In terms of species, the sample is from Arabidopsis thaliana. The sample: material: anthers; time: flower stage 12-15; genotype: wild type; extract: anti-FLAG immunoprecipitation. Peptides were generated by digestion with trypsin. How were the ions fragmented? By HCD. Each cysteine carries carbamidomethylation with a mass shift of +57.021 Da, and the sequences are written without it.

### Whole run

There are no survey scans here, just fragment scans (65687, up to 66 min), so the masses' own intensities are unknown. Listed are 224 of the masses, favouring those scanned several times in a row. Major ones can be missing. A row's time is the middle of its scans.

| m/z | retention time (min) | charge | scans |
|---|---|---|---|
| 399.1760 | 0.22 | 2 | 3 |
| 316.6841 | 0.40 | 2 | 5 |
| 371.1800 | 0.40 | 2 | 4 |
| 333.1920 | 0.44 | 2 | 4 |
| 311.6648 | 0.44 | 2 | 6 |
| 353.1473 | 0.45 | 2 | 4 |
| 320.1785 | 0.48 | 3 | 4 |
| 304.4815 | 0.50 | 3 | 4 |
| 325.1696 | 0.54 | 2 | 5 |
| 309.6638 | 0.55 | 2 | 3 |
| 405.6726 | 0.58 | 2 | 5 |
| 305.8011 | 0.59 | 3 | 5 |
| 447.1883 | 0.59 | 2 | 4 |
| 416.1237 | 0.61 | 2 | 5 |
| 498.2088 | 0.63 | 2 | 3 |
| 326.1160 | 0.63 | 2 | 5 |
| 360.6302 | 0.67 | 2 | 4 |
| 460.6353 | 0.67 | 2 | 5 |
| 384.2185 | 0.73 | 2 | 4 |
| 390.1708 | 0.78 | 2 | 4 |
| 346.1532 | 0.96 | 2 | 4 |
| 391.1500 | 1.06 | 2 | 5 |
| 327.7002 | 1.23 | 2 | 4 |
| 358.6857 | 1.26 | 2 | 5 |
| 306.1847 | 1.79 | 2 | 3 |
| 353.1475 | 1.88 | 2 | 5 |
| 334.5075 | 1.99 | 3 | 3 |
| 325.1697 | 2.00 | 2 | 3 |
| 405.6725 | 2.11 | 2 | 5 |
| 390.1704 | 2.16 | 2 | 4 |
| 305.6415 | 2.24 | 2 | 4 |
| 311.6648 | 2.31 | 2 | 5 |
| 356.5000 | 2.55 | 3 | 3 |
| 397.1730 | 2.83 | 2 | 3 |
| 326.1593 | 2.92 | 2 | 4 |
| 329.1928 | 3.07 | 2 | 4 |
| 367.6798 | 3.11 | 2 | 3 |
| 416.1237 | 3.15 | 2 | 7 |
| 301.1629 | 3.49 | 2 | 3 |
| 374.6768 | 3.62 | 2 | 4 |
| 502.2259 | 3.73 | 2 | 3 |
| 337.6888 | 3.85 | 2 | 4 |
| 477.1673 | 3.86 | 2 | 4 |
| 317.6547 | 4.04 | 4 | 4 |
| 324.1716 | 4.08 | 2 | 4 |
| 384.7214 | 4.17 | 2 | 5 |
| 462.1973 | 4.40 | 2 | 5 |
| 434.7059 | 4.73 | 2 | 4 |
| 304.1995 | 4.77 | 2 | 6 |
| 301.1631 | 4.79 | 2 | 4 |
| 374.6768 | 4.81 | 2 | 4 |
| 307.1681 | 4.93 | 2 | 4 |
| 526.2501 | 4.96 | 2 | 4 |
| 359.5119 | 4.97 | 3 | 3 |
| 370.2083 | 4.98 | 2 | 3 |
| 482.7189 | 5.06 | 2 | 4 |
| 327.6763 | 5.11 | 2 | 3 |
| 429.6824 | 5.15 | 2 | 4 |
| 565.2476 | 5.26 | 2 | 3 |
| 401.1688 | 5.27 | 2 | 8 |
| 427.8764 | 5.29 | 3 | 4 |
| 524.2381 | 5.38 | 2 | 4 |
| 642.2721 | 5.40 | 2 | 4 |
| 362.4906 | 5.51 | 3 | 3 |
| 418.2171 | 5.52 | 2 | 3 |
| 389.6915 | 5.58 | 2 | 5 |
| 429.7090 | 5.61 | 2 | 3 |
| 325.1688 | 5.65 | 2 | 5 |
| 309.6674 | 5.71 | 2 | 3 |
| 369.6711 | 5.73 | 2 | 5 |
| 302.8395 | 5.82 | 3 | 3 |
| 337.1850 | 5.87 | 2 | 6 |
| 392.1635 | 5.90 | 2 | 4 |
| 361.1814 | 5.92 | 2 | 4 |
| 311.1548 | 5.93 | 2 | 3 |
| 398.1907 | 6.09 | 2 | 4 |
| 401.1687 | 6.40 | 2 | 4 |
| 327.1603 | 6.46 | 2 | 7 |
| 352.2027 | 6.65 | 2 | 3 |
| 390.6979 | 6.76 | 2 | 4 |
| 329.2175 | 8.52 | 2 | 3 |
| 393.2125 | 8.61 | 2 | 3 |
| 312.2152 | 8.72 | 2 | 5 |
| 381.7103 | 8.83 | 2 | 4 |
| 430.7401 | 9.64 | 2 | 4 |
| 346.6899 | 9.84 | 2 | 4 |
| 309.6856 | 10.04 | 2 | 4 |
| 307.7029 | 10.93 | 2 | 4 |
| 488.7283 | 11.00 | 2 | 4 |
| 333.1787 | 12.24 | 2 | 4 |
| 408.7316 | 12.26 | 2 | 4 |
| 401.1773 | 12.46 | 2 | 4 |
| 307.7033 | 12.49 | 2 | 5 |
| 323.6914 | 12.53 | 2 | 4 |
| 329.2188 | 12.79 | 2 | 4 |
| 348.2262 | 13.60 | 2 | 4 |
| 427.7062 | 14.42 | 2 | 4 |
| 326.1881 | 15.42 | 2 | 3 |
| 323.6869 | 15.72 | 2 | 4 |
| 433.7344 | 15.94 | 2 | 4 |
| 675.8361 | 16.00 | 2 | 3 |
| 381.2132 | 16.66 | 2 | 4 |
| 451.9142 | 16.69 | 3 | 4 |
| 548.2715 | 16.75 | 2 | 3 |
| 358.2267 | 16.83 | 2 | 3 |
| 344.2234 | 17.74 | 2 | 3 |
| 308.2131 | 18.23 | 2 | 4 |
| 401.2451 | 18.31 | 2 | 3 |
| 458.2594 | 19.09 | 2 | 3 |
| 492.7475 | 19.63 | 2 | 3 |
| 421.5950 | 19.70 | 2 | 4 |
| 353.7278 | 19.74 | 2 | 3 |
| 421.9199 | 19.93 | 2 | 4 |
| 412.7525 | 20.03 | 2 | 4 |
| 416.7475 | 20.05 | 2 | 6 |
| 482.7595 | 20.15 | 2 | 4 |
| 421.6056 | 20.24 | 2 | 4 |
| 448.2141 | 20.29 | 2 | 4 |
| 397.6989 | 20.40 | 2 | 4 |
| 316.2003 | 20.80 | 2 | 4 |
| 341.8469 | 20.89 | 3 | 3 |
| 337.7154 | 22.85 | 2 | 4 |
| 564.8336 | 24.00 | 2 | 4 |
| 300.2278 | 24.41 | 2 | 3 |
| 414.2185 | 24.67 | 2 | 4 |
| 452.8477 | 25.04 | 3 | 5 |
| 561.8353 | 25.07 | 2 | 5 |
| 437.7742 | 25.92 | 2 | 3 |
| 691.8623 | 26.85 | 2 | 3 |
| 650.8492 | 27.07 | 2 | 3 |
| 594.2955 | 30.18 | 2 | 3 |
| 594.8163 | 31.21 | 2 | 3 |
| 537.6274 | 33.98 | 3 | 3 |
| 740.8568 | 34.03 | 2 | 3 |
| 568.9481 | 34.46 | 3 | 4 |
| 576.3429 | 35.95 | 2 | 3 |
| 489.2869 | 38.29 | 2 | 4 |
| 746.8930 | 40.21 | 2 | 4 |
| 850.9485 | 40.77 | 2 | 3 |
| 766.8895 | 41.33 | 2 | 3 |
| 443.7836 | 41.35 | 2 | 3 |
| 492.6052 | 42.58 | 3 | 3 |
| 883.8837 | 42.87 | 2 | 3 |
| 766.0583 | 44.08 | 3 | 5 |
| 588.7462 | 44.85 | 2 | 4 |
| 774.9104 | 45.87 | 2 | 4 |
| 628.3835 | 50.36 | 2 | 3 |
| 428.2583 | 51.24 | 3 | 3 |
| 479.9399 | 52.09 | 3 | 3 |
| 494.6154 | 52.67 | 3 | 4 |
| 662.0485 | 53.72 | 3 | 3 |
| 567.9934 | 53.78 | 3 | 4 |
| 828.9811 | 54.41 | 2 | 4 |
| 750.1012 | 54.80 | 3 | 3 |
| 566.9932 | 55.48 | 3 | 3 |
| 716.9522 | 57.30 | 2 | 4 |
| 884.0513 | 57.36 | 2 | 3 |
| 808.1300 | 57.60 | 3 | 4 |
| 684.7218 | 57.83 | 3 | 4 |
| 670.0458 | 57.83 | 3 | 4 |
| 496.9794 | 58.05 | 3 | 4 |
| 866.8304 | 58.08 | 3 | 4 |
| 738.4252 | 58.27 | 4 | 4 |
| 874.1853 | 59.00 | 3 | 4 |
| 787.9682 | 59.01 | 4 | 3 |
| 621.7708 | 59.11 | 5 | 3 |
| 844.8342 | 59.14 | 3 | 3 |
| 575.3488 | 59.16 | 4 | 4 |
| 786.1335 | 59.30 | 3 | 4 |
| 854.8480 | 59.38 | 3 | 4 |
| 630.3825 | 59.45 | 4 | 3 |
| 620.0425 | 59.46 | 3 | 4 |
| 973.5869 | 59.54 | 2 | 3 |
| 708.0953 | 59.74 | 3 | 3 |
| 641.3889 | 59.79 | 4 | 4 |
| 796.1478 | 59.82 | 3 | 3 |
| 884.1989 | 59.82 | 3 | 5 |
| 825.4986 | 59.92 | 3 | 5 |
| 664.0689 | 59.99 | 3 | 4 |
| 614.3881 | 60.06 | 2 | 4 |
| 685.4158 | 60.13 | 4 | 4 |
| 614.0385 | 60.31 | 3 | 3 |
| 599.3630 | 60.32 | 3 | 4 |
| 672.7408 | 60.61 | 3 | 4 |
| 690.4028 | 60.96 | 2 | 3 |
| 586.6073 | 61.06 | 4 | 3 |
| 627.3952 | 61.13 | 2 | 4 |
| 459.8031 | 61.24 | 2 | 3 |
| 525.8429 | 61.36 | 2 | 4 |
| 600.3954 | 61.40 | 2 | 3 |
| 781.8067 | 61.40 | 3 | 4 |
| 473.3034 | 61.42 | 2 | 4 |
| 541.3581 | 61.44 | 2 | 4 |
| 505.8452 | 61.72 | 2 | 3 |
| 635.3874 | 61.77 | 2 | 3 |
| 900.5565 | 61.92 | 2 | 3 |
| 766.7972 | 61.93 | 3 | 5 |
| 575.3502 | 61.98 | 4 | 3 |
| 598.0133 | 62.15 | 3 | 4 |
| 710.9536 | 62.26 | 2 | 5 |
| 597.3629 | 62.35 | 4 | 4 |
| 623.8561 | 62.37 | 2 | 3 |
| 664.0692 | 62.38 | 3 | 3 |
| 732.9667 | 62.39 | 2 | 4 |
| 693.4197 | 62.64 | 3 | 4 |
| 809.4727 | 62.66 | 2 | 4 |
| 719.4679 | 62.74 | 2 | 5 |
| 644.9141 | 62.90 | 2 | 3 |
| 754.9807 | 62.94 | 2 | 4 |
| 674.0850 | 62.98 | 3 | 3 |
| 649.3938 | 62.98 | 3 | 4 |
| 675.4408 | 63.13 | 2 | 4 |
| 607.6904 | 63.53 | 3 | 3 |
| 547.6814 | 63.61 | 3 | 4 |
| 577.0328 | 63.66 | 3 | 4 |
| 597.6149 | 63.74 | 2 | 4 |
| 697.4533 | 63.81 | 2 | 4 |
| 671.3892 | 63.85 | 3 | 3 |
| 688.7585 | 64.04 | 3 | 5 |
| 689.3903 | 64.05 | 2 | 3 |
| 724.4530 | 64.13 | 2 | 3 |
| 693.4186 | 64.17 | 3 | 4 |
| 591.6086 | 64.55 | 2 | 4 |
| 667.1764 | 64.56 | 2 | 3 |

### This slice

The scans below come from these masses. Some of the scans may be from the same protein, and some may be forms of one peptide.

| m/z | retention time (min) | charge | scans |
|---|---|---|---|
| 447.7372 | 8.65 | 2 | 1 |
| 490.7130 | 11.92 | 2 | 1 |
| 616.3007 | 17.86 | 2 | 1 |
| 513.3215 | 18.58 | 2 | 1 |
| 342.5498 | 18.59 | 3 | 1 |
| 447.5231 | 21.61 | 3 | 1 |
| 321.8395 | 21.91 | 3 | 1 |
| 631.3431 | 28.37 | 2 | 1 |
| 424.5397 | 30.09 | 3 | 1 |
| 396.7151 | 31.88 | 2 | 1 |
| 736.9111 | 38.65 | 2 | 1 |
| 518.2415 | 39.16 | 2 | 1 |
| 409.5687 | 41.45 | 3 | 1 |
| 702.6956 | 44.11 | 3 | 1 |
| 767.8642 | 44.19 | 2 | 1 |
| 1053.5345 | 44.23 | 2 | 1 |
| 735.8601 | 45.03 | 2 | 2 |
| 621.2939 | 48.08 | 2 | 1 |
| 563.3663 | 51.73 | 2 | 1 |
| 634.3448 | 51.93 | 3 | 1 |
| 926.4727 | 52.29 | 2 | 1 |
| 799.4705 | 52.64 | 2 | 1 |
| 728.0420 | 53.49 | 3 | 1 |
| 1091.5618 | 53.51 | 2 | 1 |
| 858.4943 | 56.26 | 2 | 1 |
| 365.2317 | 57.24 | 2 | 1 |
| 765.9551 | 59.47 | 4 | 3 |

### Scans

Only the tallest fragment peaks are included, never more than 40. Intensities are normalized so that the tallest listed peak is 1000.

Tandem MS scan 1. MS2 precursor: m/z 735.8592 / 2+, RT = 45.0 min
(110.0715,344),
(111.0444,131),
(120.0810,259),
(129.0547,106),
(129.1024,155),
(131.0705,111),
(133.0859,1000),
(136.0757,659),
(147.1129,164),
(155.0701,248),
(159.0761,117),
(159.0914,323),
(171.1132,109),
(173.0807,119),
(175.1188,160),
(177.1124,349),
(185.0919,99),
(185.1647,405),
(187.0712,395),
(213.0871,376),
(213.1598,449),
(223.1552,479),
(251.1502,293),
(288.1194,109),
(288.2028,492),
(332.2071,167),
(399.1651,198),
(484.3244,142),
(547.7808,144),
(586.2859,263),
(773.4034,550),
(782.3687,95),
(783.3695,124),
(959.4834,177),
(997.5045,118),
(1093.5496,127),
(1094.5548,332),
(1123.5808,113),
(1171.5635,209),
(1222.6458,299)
Peptide call: GELPDWPSDDVLK (confidence 90%)
Fragment annotation:
| m/z | ion |
|---|---|
| 129.1024 | y1-H2O |
| 147.1129 | y1 |
| 159.0761 | a2 |
| 159.0914 | Imm-W |
| 187.0712 | b2 |
| 399.1651 | int PDW |
| 586.2859 | y10²⁺ |
| 773.4034 | y7 |
| 959.4834 | y8 |
| 1171.5635 | y10 |

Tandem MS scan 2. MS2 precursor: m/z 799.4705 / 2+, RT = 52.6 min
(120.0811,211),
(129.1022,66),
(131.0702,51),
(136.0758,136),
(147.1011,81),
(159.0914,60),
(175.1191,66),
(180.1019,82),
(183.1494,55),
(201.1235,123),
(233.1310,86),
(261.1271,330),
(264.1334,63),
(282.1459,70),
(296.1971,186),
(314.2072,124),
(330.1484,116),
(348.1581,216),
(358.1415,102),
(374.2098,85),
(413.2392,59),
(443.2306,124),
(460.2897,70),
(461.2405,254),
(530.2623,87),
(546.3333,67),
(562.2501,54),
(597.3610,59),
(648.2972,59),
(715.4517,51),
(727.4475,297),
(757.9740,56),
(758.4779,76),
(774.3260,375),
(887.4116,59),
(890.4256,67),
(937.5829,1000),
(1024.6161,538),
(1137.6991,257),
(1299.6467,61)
Peptide call: LSLM[+15.9949]LSPIPAVALTR (confidence 99%)
Fragment annotation:
| m/z | ion |
|---|---|
| 175.1191 | y1 |
| 201.1235 | b2 |
| 233.1310 | int LM[+15.9949]-CO |
| 261.1271 | int LM[+15.9949] |
| 296.1971 | b3-H2O |
| 314.2072 | b3 |
| 330.1484 | int SLM[+15.9949]-H2O |
| 348.1581 | int SLM[+15.9949] |
| 374.2098 | int LM[+15.9949]L |
| 443.2306 | b4-H2O |
| 460.2897 | y4 |
| 461.2405 | b4 |
| 597.3610 | b6-CH4SO |
| 727.4475 | y7 |
| 937.5829 | y9 |
| 1024.6161 | y10 |
| 1137.6991 | y11 |

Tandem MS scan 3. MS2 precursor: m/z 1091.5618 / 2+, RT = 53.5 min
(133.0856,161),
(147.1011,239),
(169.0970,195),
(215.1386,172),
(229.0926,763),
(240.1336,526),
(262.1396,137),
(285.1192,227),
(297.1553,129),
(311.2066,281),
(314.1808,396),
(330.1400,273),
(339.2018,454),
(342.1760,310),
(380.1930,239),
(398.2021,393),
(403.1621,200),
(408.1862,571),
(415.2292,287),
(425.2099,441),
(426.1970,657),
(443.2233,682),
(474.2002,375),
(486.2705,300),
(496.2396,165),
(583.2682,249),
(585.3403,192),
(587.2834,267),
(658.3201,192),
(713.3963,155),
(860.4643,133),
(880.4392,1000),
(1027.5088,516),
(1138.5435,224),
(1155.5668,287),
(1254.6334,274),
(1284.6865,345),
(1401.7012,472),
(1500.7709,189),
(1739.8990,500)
Peptide call: GGNLTPAAVFVQFPSLSAYDK (confidence 99%)
Fragment annotation:
| m/z | ion |
|---|---|
| 169.0970 | int PA |
| 215.1386 | int LT |
| 229.0926 | b3 |
| 240.1336 | int PAA |
| 262.1396 | y2 |
| 314.1808 | a4 |
| 339.2018 | int PAAV |
| 342.1760 | b4 |
| 415.2292 | a5 |
| 426.1970 | b5-NH3 |
| 443.2233 | b5 |
| 486.2705 | int PAAVF |
| 496.2396 | y4 |
| 583.2682 | y5 |
| 585.3403 | int PAAVFV |
| 880.4392 | y8 |
| 1027.5088 | y9 |
| 1138.5435 | y10-NH3 |
| 1155.5668 | y10 |
| 1254.6334 | y11 |
| 1401.7012 | y12 |
| 1500.7709 | y13 |
| 1739.8990 | y16 |

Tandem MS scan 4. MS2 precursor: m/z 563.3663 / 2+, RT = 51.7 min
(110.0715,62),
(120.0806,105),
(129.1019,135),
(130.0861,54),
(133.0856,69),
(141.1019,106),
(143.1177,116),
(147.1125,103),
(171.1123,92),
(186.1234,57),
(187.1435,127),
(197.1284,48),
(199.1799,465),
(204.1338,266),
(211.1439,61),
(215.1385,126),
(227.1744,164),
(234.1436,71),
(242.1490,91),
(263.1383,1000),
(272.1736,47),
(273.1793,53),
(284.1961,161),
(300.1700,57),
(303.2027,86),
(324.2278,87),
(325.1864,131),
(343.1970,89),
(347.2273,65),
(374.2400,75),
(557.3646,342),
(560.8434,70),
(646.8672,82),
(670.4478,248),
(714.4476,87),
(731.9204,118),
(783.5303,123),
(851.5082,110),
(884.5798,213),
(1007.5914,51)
Peptide call: AGITILPLLSK (confidence 99%)
Fragment annotation:
| m/z | ion |
|---|---|
| 129.1019 | y1-H2O |
| 130.0861 | y1-NH3 |
| 147.1125 | y1 |
| 234.1436 | y2 |
| 242.1490 | b3 |
| 324.2278 | int ILP |
| 325.1864 | b4-H2O |
| 343.1970 | b4 |
| 347.2273 | y3 |
| 557.3646 | y5 |
| 670.4478 | y6 |
| 783.5303 | y7 |
| 884.5798 | y8 |

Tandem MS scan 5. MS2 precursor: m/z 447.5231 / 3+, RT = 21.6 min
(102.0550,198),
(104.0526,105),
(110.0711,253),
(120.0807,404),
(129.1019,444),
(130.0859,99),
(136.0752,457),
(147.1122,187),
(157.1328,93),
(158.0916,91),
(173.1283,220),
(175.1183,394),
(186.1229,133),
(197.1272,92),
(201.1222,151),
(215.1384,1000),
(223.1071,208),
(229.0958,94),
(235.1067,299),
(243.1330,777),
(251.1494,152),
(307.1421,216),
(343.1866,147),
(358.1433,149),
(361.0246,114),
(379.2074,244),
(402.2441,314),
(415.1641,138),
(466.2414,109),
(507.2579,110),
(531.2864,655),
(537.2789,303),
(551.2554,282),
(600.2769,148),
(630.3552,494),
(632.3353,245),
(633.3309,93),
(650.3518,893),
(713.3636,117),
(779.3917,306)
Peptide call: TSDHDFMSICK (confidence 45%) / TSDHDFMSLCK (confidence 45%)
Fragment annotation under the best match:
| m/z | ion |
|---|---|
| 104.0526 | Imm-M |
| 110.0711 | Imm-H |
| 120.0807 | Imm-F |
| 129.1019 | y1-H2O |
| 130.0859 | y1-NH3 |
| 147.1122 | y1 |
| 307.1421 | y2 |
| 507.2579 | y4 |

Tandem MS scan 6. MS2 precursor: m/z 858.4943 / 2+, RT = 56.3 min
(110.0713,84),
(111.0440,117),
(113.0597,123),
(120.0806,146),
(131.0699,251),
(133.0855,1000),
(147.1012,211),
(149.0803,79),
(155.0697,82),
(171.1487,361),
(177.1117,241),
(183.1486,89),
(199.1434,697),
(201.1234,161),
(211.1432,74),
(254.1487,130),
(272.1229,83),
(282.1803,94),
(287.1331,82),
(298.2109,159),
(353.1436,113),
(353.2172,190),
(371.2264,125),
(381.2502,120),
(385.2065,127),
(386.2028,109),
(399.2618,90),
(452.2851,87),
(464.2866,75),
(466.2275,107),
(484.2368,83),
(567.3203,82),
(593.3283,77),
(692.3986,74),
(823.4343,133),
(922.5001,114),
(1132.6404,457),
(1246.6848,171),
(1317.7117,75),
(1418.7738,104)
Peptide call: VVVTANPIVMVEAFVK (confidence 99%)
Fragment annotation:
| m/z | ion |
|---|---|
| 120.0806 | Imm-F |
| 171.1487 | a2 |
| 183.1486 | int PI-CO |
| 199.1434 | b2 |
| 201.1234 | int VT |
| 211.1432 | int PI |
| 287.1331 | int TAN |
| 298.2109 | b3 |
| 371.2264 | int VVTA |
| 381.2502 | b4-H2O |
| 386.2028 | int VTAN |
| 399.2618 | b4 |
| 452.2851 | b5-H2O |
| 464.2866 | y4 |
| 567.3203 | b6-NH3 |
| 593.3283 | y5 |
| 692.3986 | y6 |
| 823.4343 | y7 |
| 922.5001 | y8 |
| 1132.6404 | y10 |
| 1246.6848 | y11 |
| 1317.7117 | y12 |
| 1418.7738 | y13 |

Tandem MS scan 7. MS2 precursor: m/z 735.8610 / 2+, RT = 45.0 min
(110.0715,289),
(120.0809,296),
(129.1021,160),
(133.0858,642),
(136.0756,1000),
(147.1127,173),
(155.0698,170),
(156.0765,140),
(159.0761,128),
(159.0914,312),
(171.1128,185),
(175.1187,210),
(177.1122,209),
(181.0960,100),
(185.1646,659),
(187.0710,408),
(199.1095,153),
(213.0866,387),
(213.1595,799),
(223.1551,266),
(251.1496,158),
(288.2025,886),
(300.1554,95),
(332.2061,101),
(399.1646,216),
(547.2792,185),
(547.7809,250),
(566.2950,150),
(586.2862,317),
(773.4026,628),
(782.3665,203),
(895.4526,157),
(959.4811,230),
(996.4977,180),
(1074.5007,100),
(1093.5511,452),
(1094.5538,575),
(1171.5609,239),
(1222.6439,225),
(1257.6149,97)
The same precursor as scan 1 and at about the same time. Shared peaks include scan 1's b2, y1, y7, y8, y10 and y10²⁺.
Peptide call: GELPDWPSDDVLK (confidence 99%)
Fragment annotation:
| m/z | ion |
|---|---|
| 129.1021 | y1-H2O |
| 147.1127 | y1 |
| 159.0761 | a2 |
| 159.0914 | Imm-W |
| 187.0710 | b2 |
| 300.1554 | b3 |
| 399.1646 | int PDW |
| 586.2862 | y10²⁺ |
| 773.4026 | y7 |
| 959.4811 | y8 |
| 1074.5007 | y9 |
| 1171.5609 | y10 |

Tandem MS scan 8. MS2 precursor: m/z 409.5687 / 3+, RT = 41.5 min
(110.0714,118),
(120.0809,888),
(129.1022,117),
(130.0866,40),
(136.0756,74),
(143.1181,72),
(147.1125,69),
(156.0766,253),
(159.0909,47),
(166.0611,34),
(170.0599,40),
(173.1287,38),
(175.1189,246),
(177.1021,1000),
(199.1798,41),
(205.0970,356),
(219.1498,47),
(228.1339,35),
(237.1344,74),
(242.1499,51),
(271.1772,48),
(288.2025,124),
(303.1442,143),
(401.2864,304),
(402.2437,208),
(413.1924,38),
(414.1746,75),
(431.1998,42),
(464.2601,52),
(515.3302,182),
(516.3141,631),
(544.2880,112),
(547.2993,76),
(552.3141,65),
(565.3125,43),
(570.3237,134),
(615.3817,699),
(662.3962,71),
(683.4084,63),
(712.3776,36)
Peptide call: VHGGLTFLNLR (confidence 90%)
Fragment annotation:
| m/z | ion |
|---|---|
| 110.0714 | Imm-H |
| 120.0809 | Imm-F |
| 175.1189 | y1 |
| 228.1339 | int GGL |
| 237.1344 | b2 |
| 271.1772 | y2-NH3 |
| 288.2025 | y2 |
| 402.2437 | y3 |
| 464.2601 | b5 |
| 515.3302 | y4 |
| 547.2993 | b6-H2O |
| 565.3125 | b6 |
| 662.3962 | y5 |
| 712.3776 | b7 |

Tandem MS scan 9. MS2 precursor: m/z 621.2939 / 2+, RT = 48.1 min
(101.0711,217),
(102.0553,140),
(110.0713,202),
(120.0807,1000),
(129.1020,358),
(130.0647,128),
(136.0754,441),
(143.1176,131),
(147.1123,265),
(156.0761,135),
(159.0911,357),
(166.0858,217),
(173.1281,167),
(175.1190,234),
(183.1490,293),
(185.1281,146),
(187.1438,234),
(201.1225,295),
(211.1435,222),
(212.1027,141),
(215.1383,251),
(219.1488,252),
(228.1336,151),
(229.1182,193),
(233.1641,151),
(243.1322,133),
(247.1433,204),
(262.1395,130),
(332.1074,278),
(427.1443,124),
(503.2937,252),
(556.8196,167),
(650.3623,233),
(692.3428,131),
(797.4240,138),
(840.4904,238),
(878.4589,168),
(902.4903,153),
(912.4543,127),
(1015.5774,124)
Peptide call: [+42.0106]-ATDDFFSLQR (confidence 99%)
Fragment annotation:
| m/z | ion |
|---|---|
| 101.0711 | Imm-Q |
| 120.0807 | Imm-F |
| 175.1190 | y1 |
| 332.1074 | int TDD |
| 427.1443 | b4-H2O |
| 503.2937 | y4 |
| 650.3623 | y5 |
| 797.4240 | y6 |
| 912.4543 | y7 |

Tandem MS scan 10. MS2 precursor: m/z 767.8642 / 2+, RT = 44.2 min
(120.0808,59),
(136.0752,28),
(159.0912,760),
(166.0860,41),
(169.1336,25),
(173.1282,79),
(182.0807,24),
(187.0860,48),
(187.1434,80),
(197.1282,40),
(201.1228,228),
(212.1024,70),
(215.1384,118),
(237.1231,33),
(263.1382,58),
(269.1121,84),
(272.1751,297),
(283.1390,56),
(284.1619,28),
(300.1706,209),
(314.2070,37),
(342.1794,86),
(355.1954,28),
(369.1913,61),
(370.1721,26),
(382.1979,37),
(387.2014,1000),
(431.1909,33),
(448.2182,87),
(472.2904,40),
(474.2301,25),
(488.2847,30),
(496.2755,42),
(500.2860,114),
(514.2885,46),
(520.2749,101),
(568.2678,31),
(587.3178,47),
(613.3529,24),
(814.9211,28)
Peptide call: TLVEAVAENCPNAF (confidence 90%)
Fragment annotation:
| m/z | ion |
|---|---|
| 120.0808 | Imm-F |
| 166.0860 | y1 |
| 187.1434 | a2 |
| 197.1282 | b2-H2O |
| 215.1384 | b2 |
| 237.1231 | y2 |
| 314.2070 | b3 |
| 431.1909 | y4-NH3 |
| 448.2182 | y4 |
| 496.2755 | b5-H2O |
| 514.2885 | b5 |
| 613.3529 | b6 |

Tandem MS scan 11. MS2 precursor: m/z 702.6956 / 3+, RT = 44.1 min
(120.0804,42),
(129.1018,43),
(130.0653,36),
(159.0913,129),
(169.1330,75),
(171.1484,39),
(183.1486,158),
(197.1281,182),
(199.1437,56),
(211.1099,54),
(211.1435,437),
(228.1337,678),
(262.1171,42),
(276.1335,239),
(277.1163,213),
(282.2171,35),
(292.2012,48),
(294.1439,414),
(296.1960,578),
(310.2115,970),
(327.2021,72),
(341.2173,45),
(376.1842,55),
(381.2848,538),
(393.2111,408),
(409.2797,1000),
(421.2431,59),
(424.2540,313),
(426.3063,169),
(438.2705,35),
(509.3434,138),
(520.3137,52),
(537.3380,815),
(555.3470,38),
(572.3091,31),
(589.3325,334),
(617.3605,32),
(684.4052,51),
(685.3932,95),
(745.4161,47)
Peptide call: TKPSVNFTDEEIQELTVR (confidence 60%) / anything else (confidence 40%)
Fragment annotation:
| m/z | ion |
|---|---|
| 120.0804 | Imm-F |
| 327.2021 | b3 |
| 421.2431 | y7-NH3²⁺ |
| 617.3605 | y5 |
| 745.4161 | y6 |

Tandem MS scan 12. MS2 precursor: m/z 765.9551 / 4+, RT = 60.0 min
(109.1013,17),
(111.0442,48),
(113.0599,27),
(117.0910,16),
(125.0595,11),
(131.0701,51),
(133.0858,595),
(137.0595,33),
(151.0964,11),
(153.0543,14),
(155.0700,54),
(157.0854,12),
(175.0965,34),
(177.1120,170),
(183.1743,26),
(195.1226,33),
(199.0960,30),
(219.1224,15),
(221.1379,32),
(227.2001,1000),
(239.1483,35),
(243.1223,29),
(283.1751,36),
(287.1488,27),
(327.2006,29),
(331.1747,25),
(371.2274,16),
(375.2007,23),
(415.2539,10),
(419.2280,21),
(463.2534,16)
Peptide call: no confident match

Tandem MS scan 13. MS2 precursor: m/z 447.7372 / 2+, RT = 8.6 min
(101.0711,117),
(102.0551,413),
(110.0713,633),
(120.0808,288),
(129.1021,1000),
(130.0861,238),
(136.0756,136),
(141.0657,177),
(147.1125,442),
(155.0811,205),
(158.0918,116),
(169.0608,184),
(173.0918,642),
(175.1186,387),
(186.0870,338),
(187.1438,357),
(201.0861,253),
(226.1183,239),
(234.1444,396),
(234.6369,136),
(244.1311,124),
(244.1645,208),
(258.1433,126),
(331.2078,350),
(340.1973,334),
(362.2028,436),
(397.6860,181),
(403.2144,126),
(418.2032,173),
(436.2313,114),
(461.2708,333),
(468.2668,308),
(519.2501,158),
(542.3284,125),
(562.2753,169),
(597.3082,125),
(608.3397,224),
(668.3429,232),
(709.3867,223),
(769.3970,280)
Peptide call: ANTFVSQK (confidence 99%)
Fragment annotation:
| m/z | ion |
|---|---|
| 101.0711 | Imm-Q |
| 120.0808 | Imm-F |
| 129.1021 | y1-H2O |
| 130.0861 | y1-NH3 |
| 147.1125 | y1 |
| 158.0918 | a2 |
| 169.0608 | b2-NH3 |
| 186.0870 | b2 |
| 258.1433 | y2-NH3 |
| 362.2028 | y3 |
| 403.2144 | y7-H2O²⁺ |
| 461.2708 | y4 |
| 608.3397 | y5 |
| 709.3867 | y6 |

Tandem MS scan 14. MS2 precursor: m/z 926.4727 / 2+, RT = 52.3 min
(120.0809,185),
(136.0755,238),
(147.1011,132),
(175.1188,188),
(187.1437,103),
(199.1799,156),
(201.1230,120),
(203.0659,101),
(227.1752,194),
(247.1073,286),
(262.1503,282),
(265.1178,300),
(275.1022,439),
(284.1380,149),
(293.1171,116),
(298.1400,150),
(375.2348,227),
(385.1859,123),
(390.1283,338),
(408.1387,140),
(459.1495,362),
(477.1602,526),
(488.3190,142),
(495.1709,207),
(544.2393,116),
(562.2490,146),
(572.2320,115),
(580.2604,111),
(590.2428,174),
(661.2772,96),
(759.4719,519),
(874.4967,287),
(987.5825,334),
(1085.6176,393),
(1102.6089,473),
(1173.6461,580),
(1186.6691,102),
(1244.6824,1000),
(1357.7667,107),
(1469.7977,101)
Peptide call: EYDSIAADLDGTLLLSR (confidence 99%)
Fragment annotation:
| m/z | ion |
|---|---|
| 136.0755 | Imm-Y |
| 175.1188 | y1 |
| 199.1799 | int LL-CO |
| 201.1230 | int SI |
| 203.0659 | int DS |
| 227.1752 | int LL |
| 262.1503 | y2 |
| 265.1178 | a2 |
| 275.1022 | b2-H2O |
| 375.2348 | y3 |
| 390.1283 | b3-H2O |
| 408.1387 | b3 |
| 477.1602 | b4-H2O |
| 488.3190 | y4 |
| 495.1709 | b4 |
| 590.2428 | b5-H2O |
| 661.2772 | b6-H2O |
| 759.4719 | y7 |
| 874.4967 | y8 |
| 987.5825 | y9 |
| 1102.6089 | y10 |
| 1173.6461 | y11 |
| 1244.6824 | y12 |
| 1357.7667 | y13 |

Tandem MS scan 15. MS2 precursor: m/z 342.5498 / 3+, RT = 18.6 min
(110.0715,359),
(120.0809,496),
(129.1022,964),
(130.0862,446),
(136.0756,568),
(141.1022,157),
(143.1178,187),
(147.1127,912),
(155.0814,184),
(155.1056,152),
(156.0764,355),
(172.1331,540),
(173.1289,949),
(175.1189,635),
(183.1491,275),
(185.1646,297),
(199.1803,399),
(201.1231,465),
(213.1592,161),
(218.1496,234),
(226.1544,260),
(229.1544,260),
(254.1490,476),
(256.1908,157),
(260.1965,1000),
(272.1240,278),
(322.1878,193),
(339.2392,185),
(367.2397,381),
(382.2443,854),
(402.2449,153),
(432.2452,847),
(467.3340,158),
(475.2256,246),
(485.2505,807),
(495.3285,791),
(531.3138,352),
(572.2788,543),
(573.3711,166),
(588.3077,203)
Peptide call: KPGVLVGDLK (confidence 99%)
Fragment annotation:
| m/z | ion |
|---|---|
| 129.1022 | y1-H2O |
| 130.0862 | y1-NH3 |
| 147.1127 | y1 |
| 226.1544 | b2 |
| 254.1490 | int PGV |
| 260.1965 | y2 |
| 272.1240 | int VGD |
| 382.2443 | b4 |
| 432.2452 | y4 |
| 467.3340 | a5 |
| 495.3285 | b5 |
| 531.3138 | y5 |

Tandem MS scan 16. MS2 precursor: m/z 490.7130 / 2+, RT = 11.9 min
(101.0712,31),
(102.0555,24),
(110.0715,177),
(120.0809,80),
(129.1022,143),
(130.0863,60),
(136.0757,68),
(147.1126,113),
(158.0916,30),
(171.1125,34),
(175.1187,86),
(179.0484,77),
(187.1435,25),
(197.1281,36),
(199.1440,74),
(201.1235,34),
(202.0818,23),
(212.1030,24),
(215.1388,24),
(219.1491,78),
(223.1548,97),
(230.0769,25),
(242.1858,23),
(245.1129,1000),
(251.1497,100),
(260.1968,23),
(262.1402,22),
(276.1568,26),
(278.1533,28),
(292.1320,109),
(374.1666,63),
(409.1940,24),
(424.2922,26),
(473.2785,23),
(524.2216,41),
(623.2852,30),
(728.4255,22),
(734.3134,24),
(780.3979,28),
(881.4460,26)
Peptide call: NDQVDMMK (confidence 90%)
Fragment annotation:
| m/z | ion |
|---|---|
| 101.0712 | Imm-Q |
| 129.1022 | y1-H2O |
| 130.0863 | y1-NH3 |
| 147.1126 | y1 |
| 202.0818 | a2 |
| 230.0769 | b2 |
| 278.1533 | y2 |
| 409.1940 | y3 |
| 524.2216 | y4 |
| 623.2852 | y5 |

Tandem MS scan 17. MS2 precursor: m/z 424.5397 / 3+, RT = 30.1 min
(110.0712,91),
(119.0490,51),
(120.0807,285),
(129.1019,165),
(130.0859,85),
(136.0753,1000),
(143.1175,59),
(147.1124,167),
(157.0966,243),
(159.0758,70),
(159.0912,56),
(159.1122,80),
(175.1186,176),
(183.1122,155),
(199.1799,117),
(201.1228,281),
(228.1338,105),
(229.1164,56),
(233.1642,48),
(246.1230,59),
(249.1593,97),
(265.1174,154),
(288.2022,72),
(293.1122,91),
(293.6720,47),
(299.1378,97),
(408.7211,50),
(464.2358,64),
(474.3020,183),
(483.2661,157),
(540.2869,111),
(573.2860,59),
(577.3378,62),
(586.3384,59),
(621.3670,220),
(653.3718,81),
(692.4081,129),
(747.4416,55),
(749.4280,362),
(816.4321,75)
Peptide call: YYEYLDHLR (confidence 99%)
Fragment annotation:
| m/z | ion |
|---|---|
| 110.0712 | Imm-H |
| 136.0753 | Imm-Y |
| 175.1186 | y1 |
| 288.2022 | y2 |
| 299.1378 | a2 |
| 408.7211 | y6²⁺ |
| 464.2358 | y7-H2O²⁺ |
| 540.2869 | y4 |
| 653.3718 | y5 |
| 816.4321 | y6 |
Looks chimeric with: VGAFSVLR (2+, m/z 424.75): b2 157.0966, b3 228.1338, y4 474.3020, y5 621.3670, y6 692.4081, y7 749.4280

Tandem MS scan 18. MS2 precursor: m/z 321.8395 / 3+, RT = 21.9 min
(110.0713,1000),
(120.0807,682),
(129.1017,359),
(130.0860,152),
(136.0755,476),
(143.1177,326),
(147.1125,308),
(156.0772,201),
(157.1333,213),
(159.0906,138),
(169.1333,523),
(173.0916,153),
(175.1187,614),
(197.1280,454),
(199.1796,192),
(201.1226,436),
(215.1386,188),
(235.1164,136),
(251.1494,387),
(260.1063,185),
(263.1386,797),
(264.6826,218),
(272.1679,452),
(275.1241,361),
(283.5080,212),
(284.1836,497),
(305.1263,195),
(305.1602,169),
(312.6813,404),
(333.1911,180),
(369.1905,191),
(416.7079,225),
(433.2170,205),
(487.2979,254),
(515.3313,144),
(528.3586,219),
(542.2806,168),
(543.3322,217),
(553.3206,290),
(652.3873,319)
Peptide call: not identified

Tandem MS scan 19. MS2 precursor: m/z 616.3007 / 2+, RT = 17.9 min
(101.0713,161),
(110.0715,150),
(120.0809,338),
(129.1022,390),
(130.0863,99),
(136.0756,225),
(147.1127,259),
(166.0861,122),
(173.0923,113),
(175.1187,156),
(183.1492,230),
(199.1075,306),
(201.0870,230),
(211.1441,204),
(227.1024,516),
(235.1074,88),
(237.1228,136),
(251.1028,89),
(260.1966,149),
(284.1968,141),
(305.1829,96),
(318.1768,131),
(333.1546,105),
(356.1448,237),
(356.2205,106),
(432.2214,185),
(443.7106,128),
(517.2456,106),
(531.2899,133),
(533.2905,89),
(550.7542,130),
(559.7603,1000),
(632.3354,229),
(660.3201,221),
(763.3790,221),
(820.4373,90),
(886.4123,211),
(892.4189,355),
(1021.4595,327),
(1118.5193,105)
Peptide call: LPEEMTVNGGGK (confidence 99%)
Fragment annotation:
| m/z | ion |
|---|---|
| 129.1022 | y1-H2O |
| 130.0863 | y1-NH3 |
| 147.1127 | y1 |
| 183.1492 | a2 |
| 199.1075 | int PE-CO |
| 211.1441 | b2 |
| 227.1024 | int PE |
| 318.1768 | y4 |
| 356.1448 | int PEE |
| 432.2214 | y5 |
| 531.2899 | y6 |
| 550.7542 | y11-H2O²⁺ |
| 559.7603 | y11²⁺ |
| 632.3354 | y7 |
| 763.3790 | y8 |
| 892.4189 | y9 |
| 1021.4595 | y10 |
| 1118.5193 | y11 |

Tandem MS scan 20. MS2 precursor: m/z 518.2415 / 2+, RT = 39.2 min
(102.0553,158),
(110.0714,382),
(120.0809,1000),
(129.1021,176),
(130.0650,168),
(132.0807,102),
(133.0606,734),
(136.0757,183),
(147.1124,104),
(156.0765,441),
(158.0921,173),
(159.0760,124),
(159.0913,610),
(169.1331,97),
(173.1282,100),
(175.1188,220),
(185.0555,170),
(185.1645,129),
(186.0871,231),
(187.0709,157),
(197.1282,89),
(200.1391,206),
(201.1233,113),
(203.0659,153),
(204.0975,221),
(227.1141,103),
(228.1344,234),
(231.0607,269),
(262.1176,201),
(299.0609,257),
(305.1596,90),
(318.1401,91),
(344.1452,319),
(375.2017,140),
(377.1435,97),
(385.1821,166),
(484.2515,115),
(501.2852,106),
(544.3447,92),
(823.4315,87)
Peptide call: DDLFNINAN (confidence 99%)
Fragment annotation:
| m/z | ion |
|---|---|
| 120.0809 | Imm-F |
| 133.0606 | y1 |
| 186.0871 | y2-H2O |
| 187.0709 | y2-NH3 |
| 203.0659 | a2 |
| 204.0975 | y2 |
| 231.0607 | b2 |
| 318.1401 | y3 |
| 344.1452 | b3 |
| 375.2017 | int LFN |

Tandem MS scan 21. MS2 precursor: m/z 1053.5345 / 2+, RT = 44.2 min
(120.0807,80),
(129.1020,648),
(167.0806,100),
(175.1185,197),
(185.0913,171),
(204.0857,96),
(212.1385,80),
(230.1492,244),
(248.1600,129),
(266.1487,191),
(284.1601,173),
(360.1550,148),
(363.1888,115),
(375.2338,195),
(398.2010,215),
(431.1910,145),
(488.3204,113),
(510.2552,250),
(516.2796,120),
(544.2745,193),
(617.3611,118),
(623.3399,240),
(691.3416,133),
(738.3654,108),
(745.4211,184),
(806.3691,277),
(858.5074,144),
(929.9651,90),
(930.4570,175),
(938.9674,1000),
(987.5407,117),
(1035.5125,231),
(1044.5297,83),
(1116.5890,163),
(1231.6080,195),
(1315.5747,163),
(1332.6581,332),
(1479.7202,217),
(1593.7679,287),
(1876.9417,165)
Peptide call: TKPSVNFTDEEIQELTVR (confidence 99%)
Fragment annotation:
| m/z | ion |
|---|---|
| 120.0807 | Imm-F |
| 167.0806 | int PS-H2O |
| 175.1185 | y1 |
| 185.0913 | int PS |
| 212.1385 | b2-H2O |
| 230.1492 | b2 |
| 266.1487 | int PSV-H2O |
| 284.1601 | int PSV |
| 375.2338 | y3 |
| 398.2010 | int PSVN |
| 488.3204 | y4 |
| 617.3611 | y5 |
| 745.4211 | y6 |
| 858.5074 | y7 |
| 929.9651 | y16-H2O²⁺ |
| 930.4570 | y16-NH3²⁺ |
| 938.9674 | y16²⁺ |
| 987.5407 | y8 |
| 1044.5297 | precursor-H2O²⁺ |
| 1116.5890 | y9 |
| 1231.6080 | y10 |
| 1332.6581 | y11 |
| 1479.7202 | y12 |
| 1593.7679 | y13 |
| 1876.9417 | y16 |

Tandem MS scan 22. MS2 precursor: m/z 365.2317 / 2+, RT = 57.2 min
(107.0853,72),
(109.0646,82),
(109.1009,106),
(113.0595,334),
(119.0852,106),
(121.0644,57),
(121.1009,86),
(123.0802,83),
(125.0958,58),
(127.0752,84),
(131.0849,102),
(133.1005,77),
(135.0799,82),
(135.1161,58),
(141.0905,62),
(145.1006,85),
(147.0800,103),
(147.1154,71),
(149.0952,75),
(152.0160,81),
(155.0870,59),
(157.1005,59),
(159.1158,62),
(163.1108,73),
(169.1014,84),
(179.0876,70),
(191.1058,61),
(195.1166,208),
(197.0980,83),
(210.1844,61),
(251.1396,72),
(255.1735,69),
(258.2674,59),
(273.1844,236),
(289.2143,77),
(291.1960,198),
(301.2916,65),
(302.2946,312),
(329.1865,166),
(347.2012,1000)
Peptide call: unidentified

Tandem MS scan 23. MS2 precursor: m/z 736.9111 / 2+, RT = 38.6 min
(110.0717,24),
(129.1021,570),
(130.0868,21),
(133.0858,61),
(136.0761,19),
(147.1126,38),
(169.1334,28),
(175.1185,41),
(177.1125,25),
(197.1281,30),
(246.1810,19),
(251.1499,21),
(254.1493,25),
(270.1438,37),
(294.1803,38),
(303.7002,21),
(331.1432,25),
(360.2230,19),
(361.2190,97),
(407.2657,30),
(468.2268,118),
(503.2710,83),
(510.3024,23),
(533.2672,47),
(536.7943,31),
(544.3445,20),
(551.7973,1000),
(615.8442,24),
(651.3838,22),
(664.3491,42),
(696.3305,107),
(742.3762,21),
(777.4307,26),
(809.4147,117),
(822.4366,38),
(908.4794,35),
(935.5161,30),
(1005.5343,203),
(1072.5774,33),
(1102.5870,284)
Peptide call: VSTLHLYDIANVK (confidence 90%)
Fragment annotation:
| m/z | ion |
|---|---|
| 110.0717 | Imm-H |
| 129.1021 | y1-H2O |
| 130.0868 | y1-NH3 |
| 136.0761 | Imm-Y |
| 147.1126 | y1 |
| 246.1810 | y2 |
| 270.1438 | b3-H2O |
| 360.2230 | y3 |
| 536.7943 | y9²⁺ |
| 544.3445 | y5 |
| 651.3838 | b6 |
| 822.4366 | y7 |
| 935.5161 | y8 |
| 1072.5774 | y9 |

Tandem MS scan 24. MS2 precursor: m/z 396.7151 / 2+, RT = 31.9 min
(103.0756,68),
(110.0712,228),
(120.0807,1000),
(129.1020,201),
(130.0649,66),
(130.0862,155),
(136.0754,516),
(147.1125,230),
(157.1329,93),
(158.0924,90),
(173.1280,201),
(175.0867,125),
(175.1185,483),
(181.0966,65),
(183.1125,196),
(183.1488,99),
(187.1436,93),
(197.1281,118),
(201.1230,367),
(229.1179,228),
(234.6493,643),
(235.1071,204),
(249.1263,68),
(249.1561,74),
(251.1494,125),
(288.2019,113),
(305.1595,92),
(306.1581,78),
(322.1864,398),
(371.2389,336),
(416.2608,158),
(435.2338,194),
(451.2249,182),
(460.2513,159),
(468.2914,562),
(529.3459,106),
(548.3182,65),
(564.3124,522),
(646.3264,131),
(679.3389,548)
Peptide call: unknown

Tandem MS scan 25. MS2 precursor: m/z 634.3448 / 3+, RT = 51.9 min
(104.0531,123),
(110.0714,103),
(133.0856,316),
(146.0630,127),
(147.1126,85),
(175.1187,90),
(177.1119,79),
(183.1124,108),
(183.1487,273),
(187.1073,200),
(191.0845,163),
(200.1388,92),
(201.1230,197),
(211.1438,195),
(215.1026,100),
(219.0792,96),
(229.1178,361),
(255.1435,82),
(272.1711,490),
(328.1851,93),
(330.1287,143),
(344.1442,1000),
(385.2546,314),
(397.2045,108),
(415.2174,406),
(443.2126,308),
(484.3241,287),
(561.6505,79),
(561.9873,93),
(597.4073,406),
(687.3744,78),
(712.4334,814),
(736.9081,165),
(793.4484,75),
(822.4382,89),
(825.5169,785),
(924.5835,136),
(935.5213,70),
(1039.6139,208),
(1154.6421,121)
Compared with scan 23, this peptide measures about 428.20 Da heavier. The peaks in common include scan 23's y1, y7 and y8.
Peptide call: MSPLVSTLHLYDIANVK (confidence 90%)
Fragment annotation:
| m/z | ion |
|---|---|
| 104.0531 | Imm-M |
| 110.0714 | Imm-H |
| 147.1126 | y1 |
| 191.0845 | a2 |
| 219.0792 | b2 |
| 561.6505 | y15³⁺ |
| 561.9873 | y15³⁺ 13C |
| 687.3744 | y12²⁺ |
| 736.9081 | y13²⁺ |
| 793.4484 | y14²⁺ |
| 822.4382 | y7 |
| 935.5213 | y8 |

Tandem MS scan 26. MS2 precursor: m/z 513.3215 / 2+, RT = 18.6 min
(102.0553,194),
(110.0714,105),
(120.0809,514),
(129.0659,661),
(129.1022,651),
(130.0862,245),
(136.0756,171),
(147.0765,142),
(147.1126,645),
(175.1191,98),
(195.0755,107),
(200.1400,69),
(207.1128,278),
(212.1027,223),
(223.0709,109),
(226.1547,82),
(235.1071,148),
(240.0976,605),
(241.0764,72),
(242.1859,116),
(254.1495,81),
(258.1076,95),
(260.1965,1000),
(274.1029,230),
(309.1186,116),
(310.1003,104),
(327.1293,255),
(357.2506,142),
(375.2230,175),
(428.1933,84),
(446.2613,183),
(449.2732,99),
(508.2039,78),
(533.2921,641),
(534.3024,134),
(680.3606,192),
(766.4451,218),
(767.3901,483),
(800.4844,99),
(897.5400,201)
Same neutral mass as scan 15, at another charge and at about the same time. Recurring here: scan 15's b2, y1 and y2.
Peptide call: KPGVLVGDLK (confidence 99%)
Fragment annotation:
| m/z | ion |
|---|---|
| 129.1022 | y1-H2O |
| 130.0862 | y1-NH3 |
| 147.1126 | y1 |
| 226.1547 | b2 |
| 242.1859 | y2-H2O |
| 254.1495 | int PGV |
| 260.1965 | y2 |
| 375.2230 | y3 |
| 449.2732 | y9²⁺ |
| 766.4451 | b8 |
| 800.4844 | y8 |
| 897.5400 | y9 |

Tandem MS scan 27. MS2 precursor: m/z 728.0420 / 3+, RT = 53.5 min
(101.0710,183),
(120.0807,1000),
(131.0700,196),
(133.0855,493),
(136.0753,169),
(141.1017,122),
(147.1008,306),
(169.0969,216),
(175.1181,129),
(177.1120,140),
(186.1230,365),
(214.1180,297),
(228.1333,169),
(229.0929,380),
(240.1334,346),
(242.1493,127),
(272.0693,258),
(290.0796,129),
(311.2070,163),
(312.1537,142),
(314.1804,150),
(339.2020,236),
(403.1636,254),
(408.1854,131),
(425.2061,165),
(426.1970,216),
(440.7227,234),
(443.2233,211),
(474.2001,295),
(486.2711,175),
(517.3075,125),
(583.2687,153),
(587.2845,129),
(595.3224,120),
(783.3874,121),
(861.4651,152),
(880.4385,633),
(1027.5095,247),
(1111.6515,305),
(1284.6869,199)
Same neutral mass as scan 3, in a different charge state and at about the same time. The peaks in common include that scan's b3, b5, y5, y8 and y9.
Peptide call: GGNLTPAAVFVQFPSLSAYDK (confidence 90%)
Fragment annotation:
| m/z | ion |
|---|---|
| 101.0710 | Imm-Q |
| 120.0807 | Imm-F |
| 136.0753 | Imm-Y |
| 141.1017 | int PA-CO |
| 169.0969 | int PA |
| 228.1333 | int NL |
| 229.0929 | b3 |
| 240.1334 | int PAA |
| 242.1493 | int AAV |
| 339.2020 | int PAAV |
| 425.2061 | y3 |
| 426.1970 | b5-NH3 |
| 440.7227 | y8²⁺ |
| 443.2233 | b5 |
| 486.2711 | int PAAVF |
| 583.2687 | y5 |
| 783.3874 | y7 |
| 880.4385 | y8 |
| 1027.5095 | y9 |

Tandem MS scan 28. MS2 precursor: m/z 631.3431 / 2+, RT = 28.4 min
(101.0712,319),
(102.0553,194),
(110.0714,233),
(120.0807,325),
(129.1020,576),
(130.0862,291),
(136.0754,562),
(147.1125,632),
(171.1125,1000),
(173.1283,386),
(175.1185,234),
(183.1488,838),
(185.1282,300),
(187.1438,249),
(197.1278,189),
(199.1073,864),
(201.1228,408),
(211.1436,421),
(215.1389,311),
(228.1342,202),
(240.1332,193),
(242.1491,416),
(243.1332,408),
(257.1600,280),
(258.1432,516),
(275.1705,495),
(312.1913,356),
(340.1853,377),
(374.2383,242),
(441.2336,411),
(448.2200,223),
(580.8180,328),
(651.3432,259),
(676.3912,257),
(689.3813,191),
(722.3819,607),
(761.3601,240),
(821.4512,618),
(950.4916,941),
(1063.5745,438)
Peptide call: TPIEVANYVQK (confidence 99%)
Fragment annotation:
| m/z | ion |
|---|---|
| 101.0712 | Imm-Q |
| 102.0553 | Imm-E |
| 129.1020 | y1-H2O |
| 130.0862 | y1-NH3 |
| 136.0754 | Imm-Y |
| 147.1125 | y1 |
| 171.1125 | a2 |
| 183.1488 | int PI-CO |
| 199.1073 | b2 |
| 211.1436 | int PI |
| 215.1389 | int IE-CO |
| 228.1342 | int VQ |
| 243.1332 | int IE |
| 257.1600 | y2-H2O |
| 258.1432 | y2-NH3 |
| 275.1705 | y2 |
| 312.1913 | b3 |
| 340.1853 | int PIE |
| 374.2383 | y3 |
| 441.2336 | b4 |
| 448.2200 | int VANY |
| 580.8180 | y10²⁺ |
| 651.3432 | y5 |
| 722.3819 | y6 |
| 821.4512 | y7 |
| 950.4916 | y8 |
| 1063.5745 | y9 |

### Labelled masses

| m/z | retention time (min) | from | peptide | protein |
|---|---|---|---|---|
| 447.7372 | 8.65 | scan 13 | ANTFVSQK | At3g47520 |
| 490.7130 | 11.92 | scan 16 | NDQVDMMK | Nucleic acid-binding, OB-fold-like protein (Q9XIJ0) |
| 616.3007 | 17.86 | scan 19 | LPEEMTVNGGGK | GPAT8 (or a close relative) |
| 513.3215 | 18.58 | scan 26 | KPGVLVGDLK | GPAT8 (or a close relative) |
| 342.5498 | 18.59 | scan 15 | KPGVLVGDLK | GPAT8 (or a close relative) |
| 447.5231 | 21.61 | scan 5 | TSDHDFMSICK (I or L uncertain) | GPAT8 (or a close relative) |
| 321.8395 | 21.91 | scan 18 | unlabelled | - |
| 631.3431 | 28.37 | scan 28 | TPIEVANYVQK | GPAT8 |
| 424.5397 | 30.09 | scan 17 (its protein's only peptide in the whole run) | YYEYLDHLR | hypothetical protein (A0A7G2F3V5) (rests on one peptide) |
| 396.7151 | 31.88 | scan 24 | unlabelled | - |
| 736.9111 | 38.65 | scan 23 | VSTLHLYDIANVK | At3g47520 |
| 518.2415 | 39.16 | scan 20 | DDLFNINAN | At3g47520 |
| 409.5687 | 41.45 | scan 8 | VHGGLTFLNLR | At4g33760 |
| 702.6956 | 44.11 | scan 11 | TKPSVNFTDEEIQELTVR (uncertain) | At3g47520, if the peptide is right |
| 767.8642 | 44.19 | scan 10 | TLVEAVAENCPNAF | At3g47520 |
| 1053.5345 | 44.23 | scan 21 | TKPSVNFTDEEIQELTVR | At3g47520 |
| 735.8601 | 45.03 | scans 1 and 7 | GELPDWPSDDVLK | At1g23960 |
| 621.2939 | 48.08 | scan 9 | [+42.0106]-ATDDFFSLQR | At1g23960 |
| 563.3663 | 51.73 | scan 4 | AGITILPLLSK | At3g47520 |
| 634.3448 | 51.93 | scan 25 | MSPLVSTLHLYDIANVK | At3g47520 |
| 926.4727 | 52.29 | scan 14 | EYDSIAADLDGTLLLSR | GPAT8 (or a close relative) |
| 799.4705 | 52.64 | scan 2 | LSLM[+15.9949]LSPIPAVALTR | GPAT8 (or a close relative) |
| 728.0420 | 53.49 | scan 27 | GGNLTPAAVFVQFPSLSAYDK | RRM domain-containing protein (A0A178UQM0) |
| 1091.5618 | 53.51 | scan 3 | GGNLTPAAVFVQFPSLSAYDK | RRM domain-containing protein (A0A178UQM0) |
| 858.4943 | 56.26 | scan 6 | VVVTANPIVMVEAFVK | GPAT8 |
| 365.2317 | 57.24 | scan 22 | unlabelled | - |
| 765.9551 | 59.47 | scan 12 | unlabelled | - |

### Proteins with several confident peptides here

- Scans 1, 7 and 9: 2 peptides of UPF0725 protein At1g23960 (At1g23960, Q8RXM6). These scans cover residues 2-11 and 164-176 of its 302 residues.
- Scans 2, 5, 6, 14, 15, 19, 26 and 28: 7 peptides of Probable glycerol-3-phosphate acyltransferase 8 (GPAT8, Q5XF03). These scans cover residues 20-36, 125-140, 168-177, 198-208, 337-351 and 441-463 of its 500 residues. 5 of the peptides could also come from a close relative.
- Scans 4, 10, 13, 20, 21, 23 and 25: 7 peptides of Malate dehydrogenase, chloroplastic (At3g47520, Q9SN86). These scans cover residues 104-120, 169-177, 181-194, 235-242 and 259-287 of its 403 residues. Scan 11 may belong here too.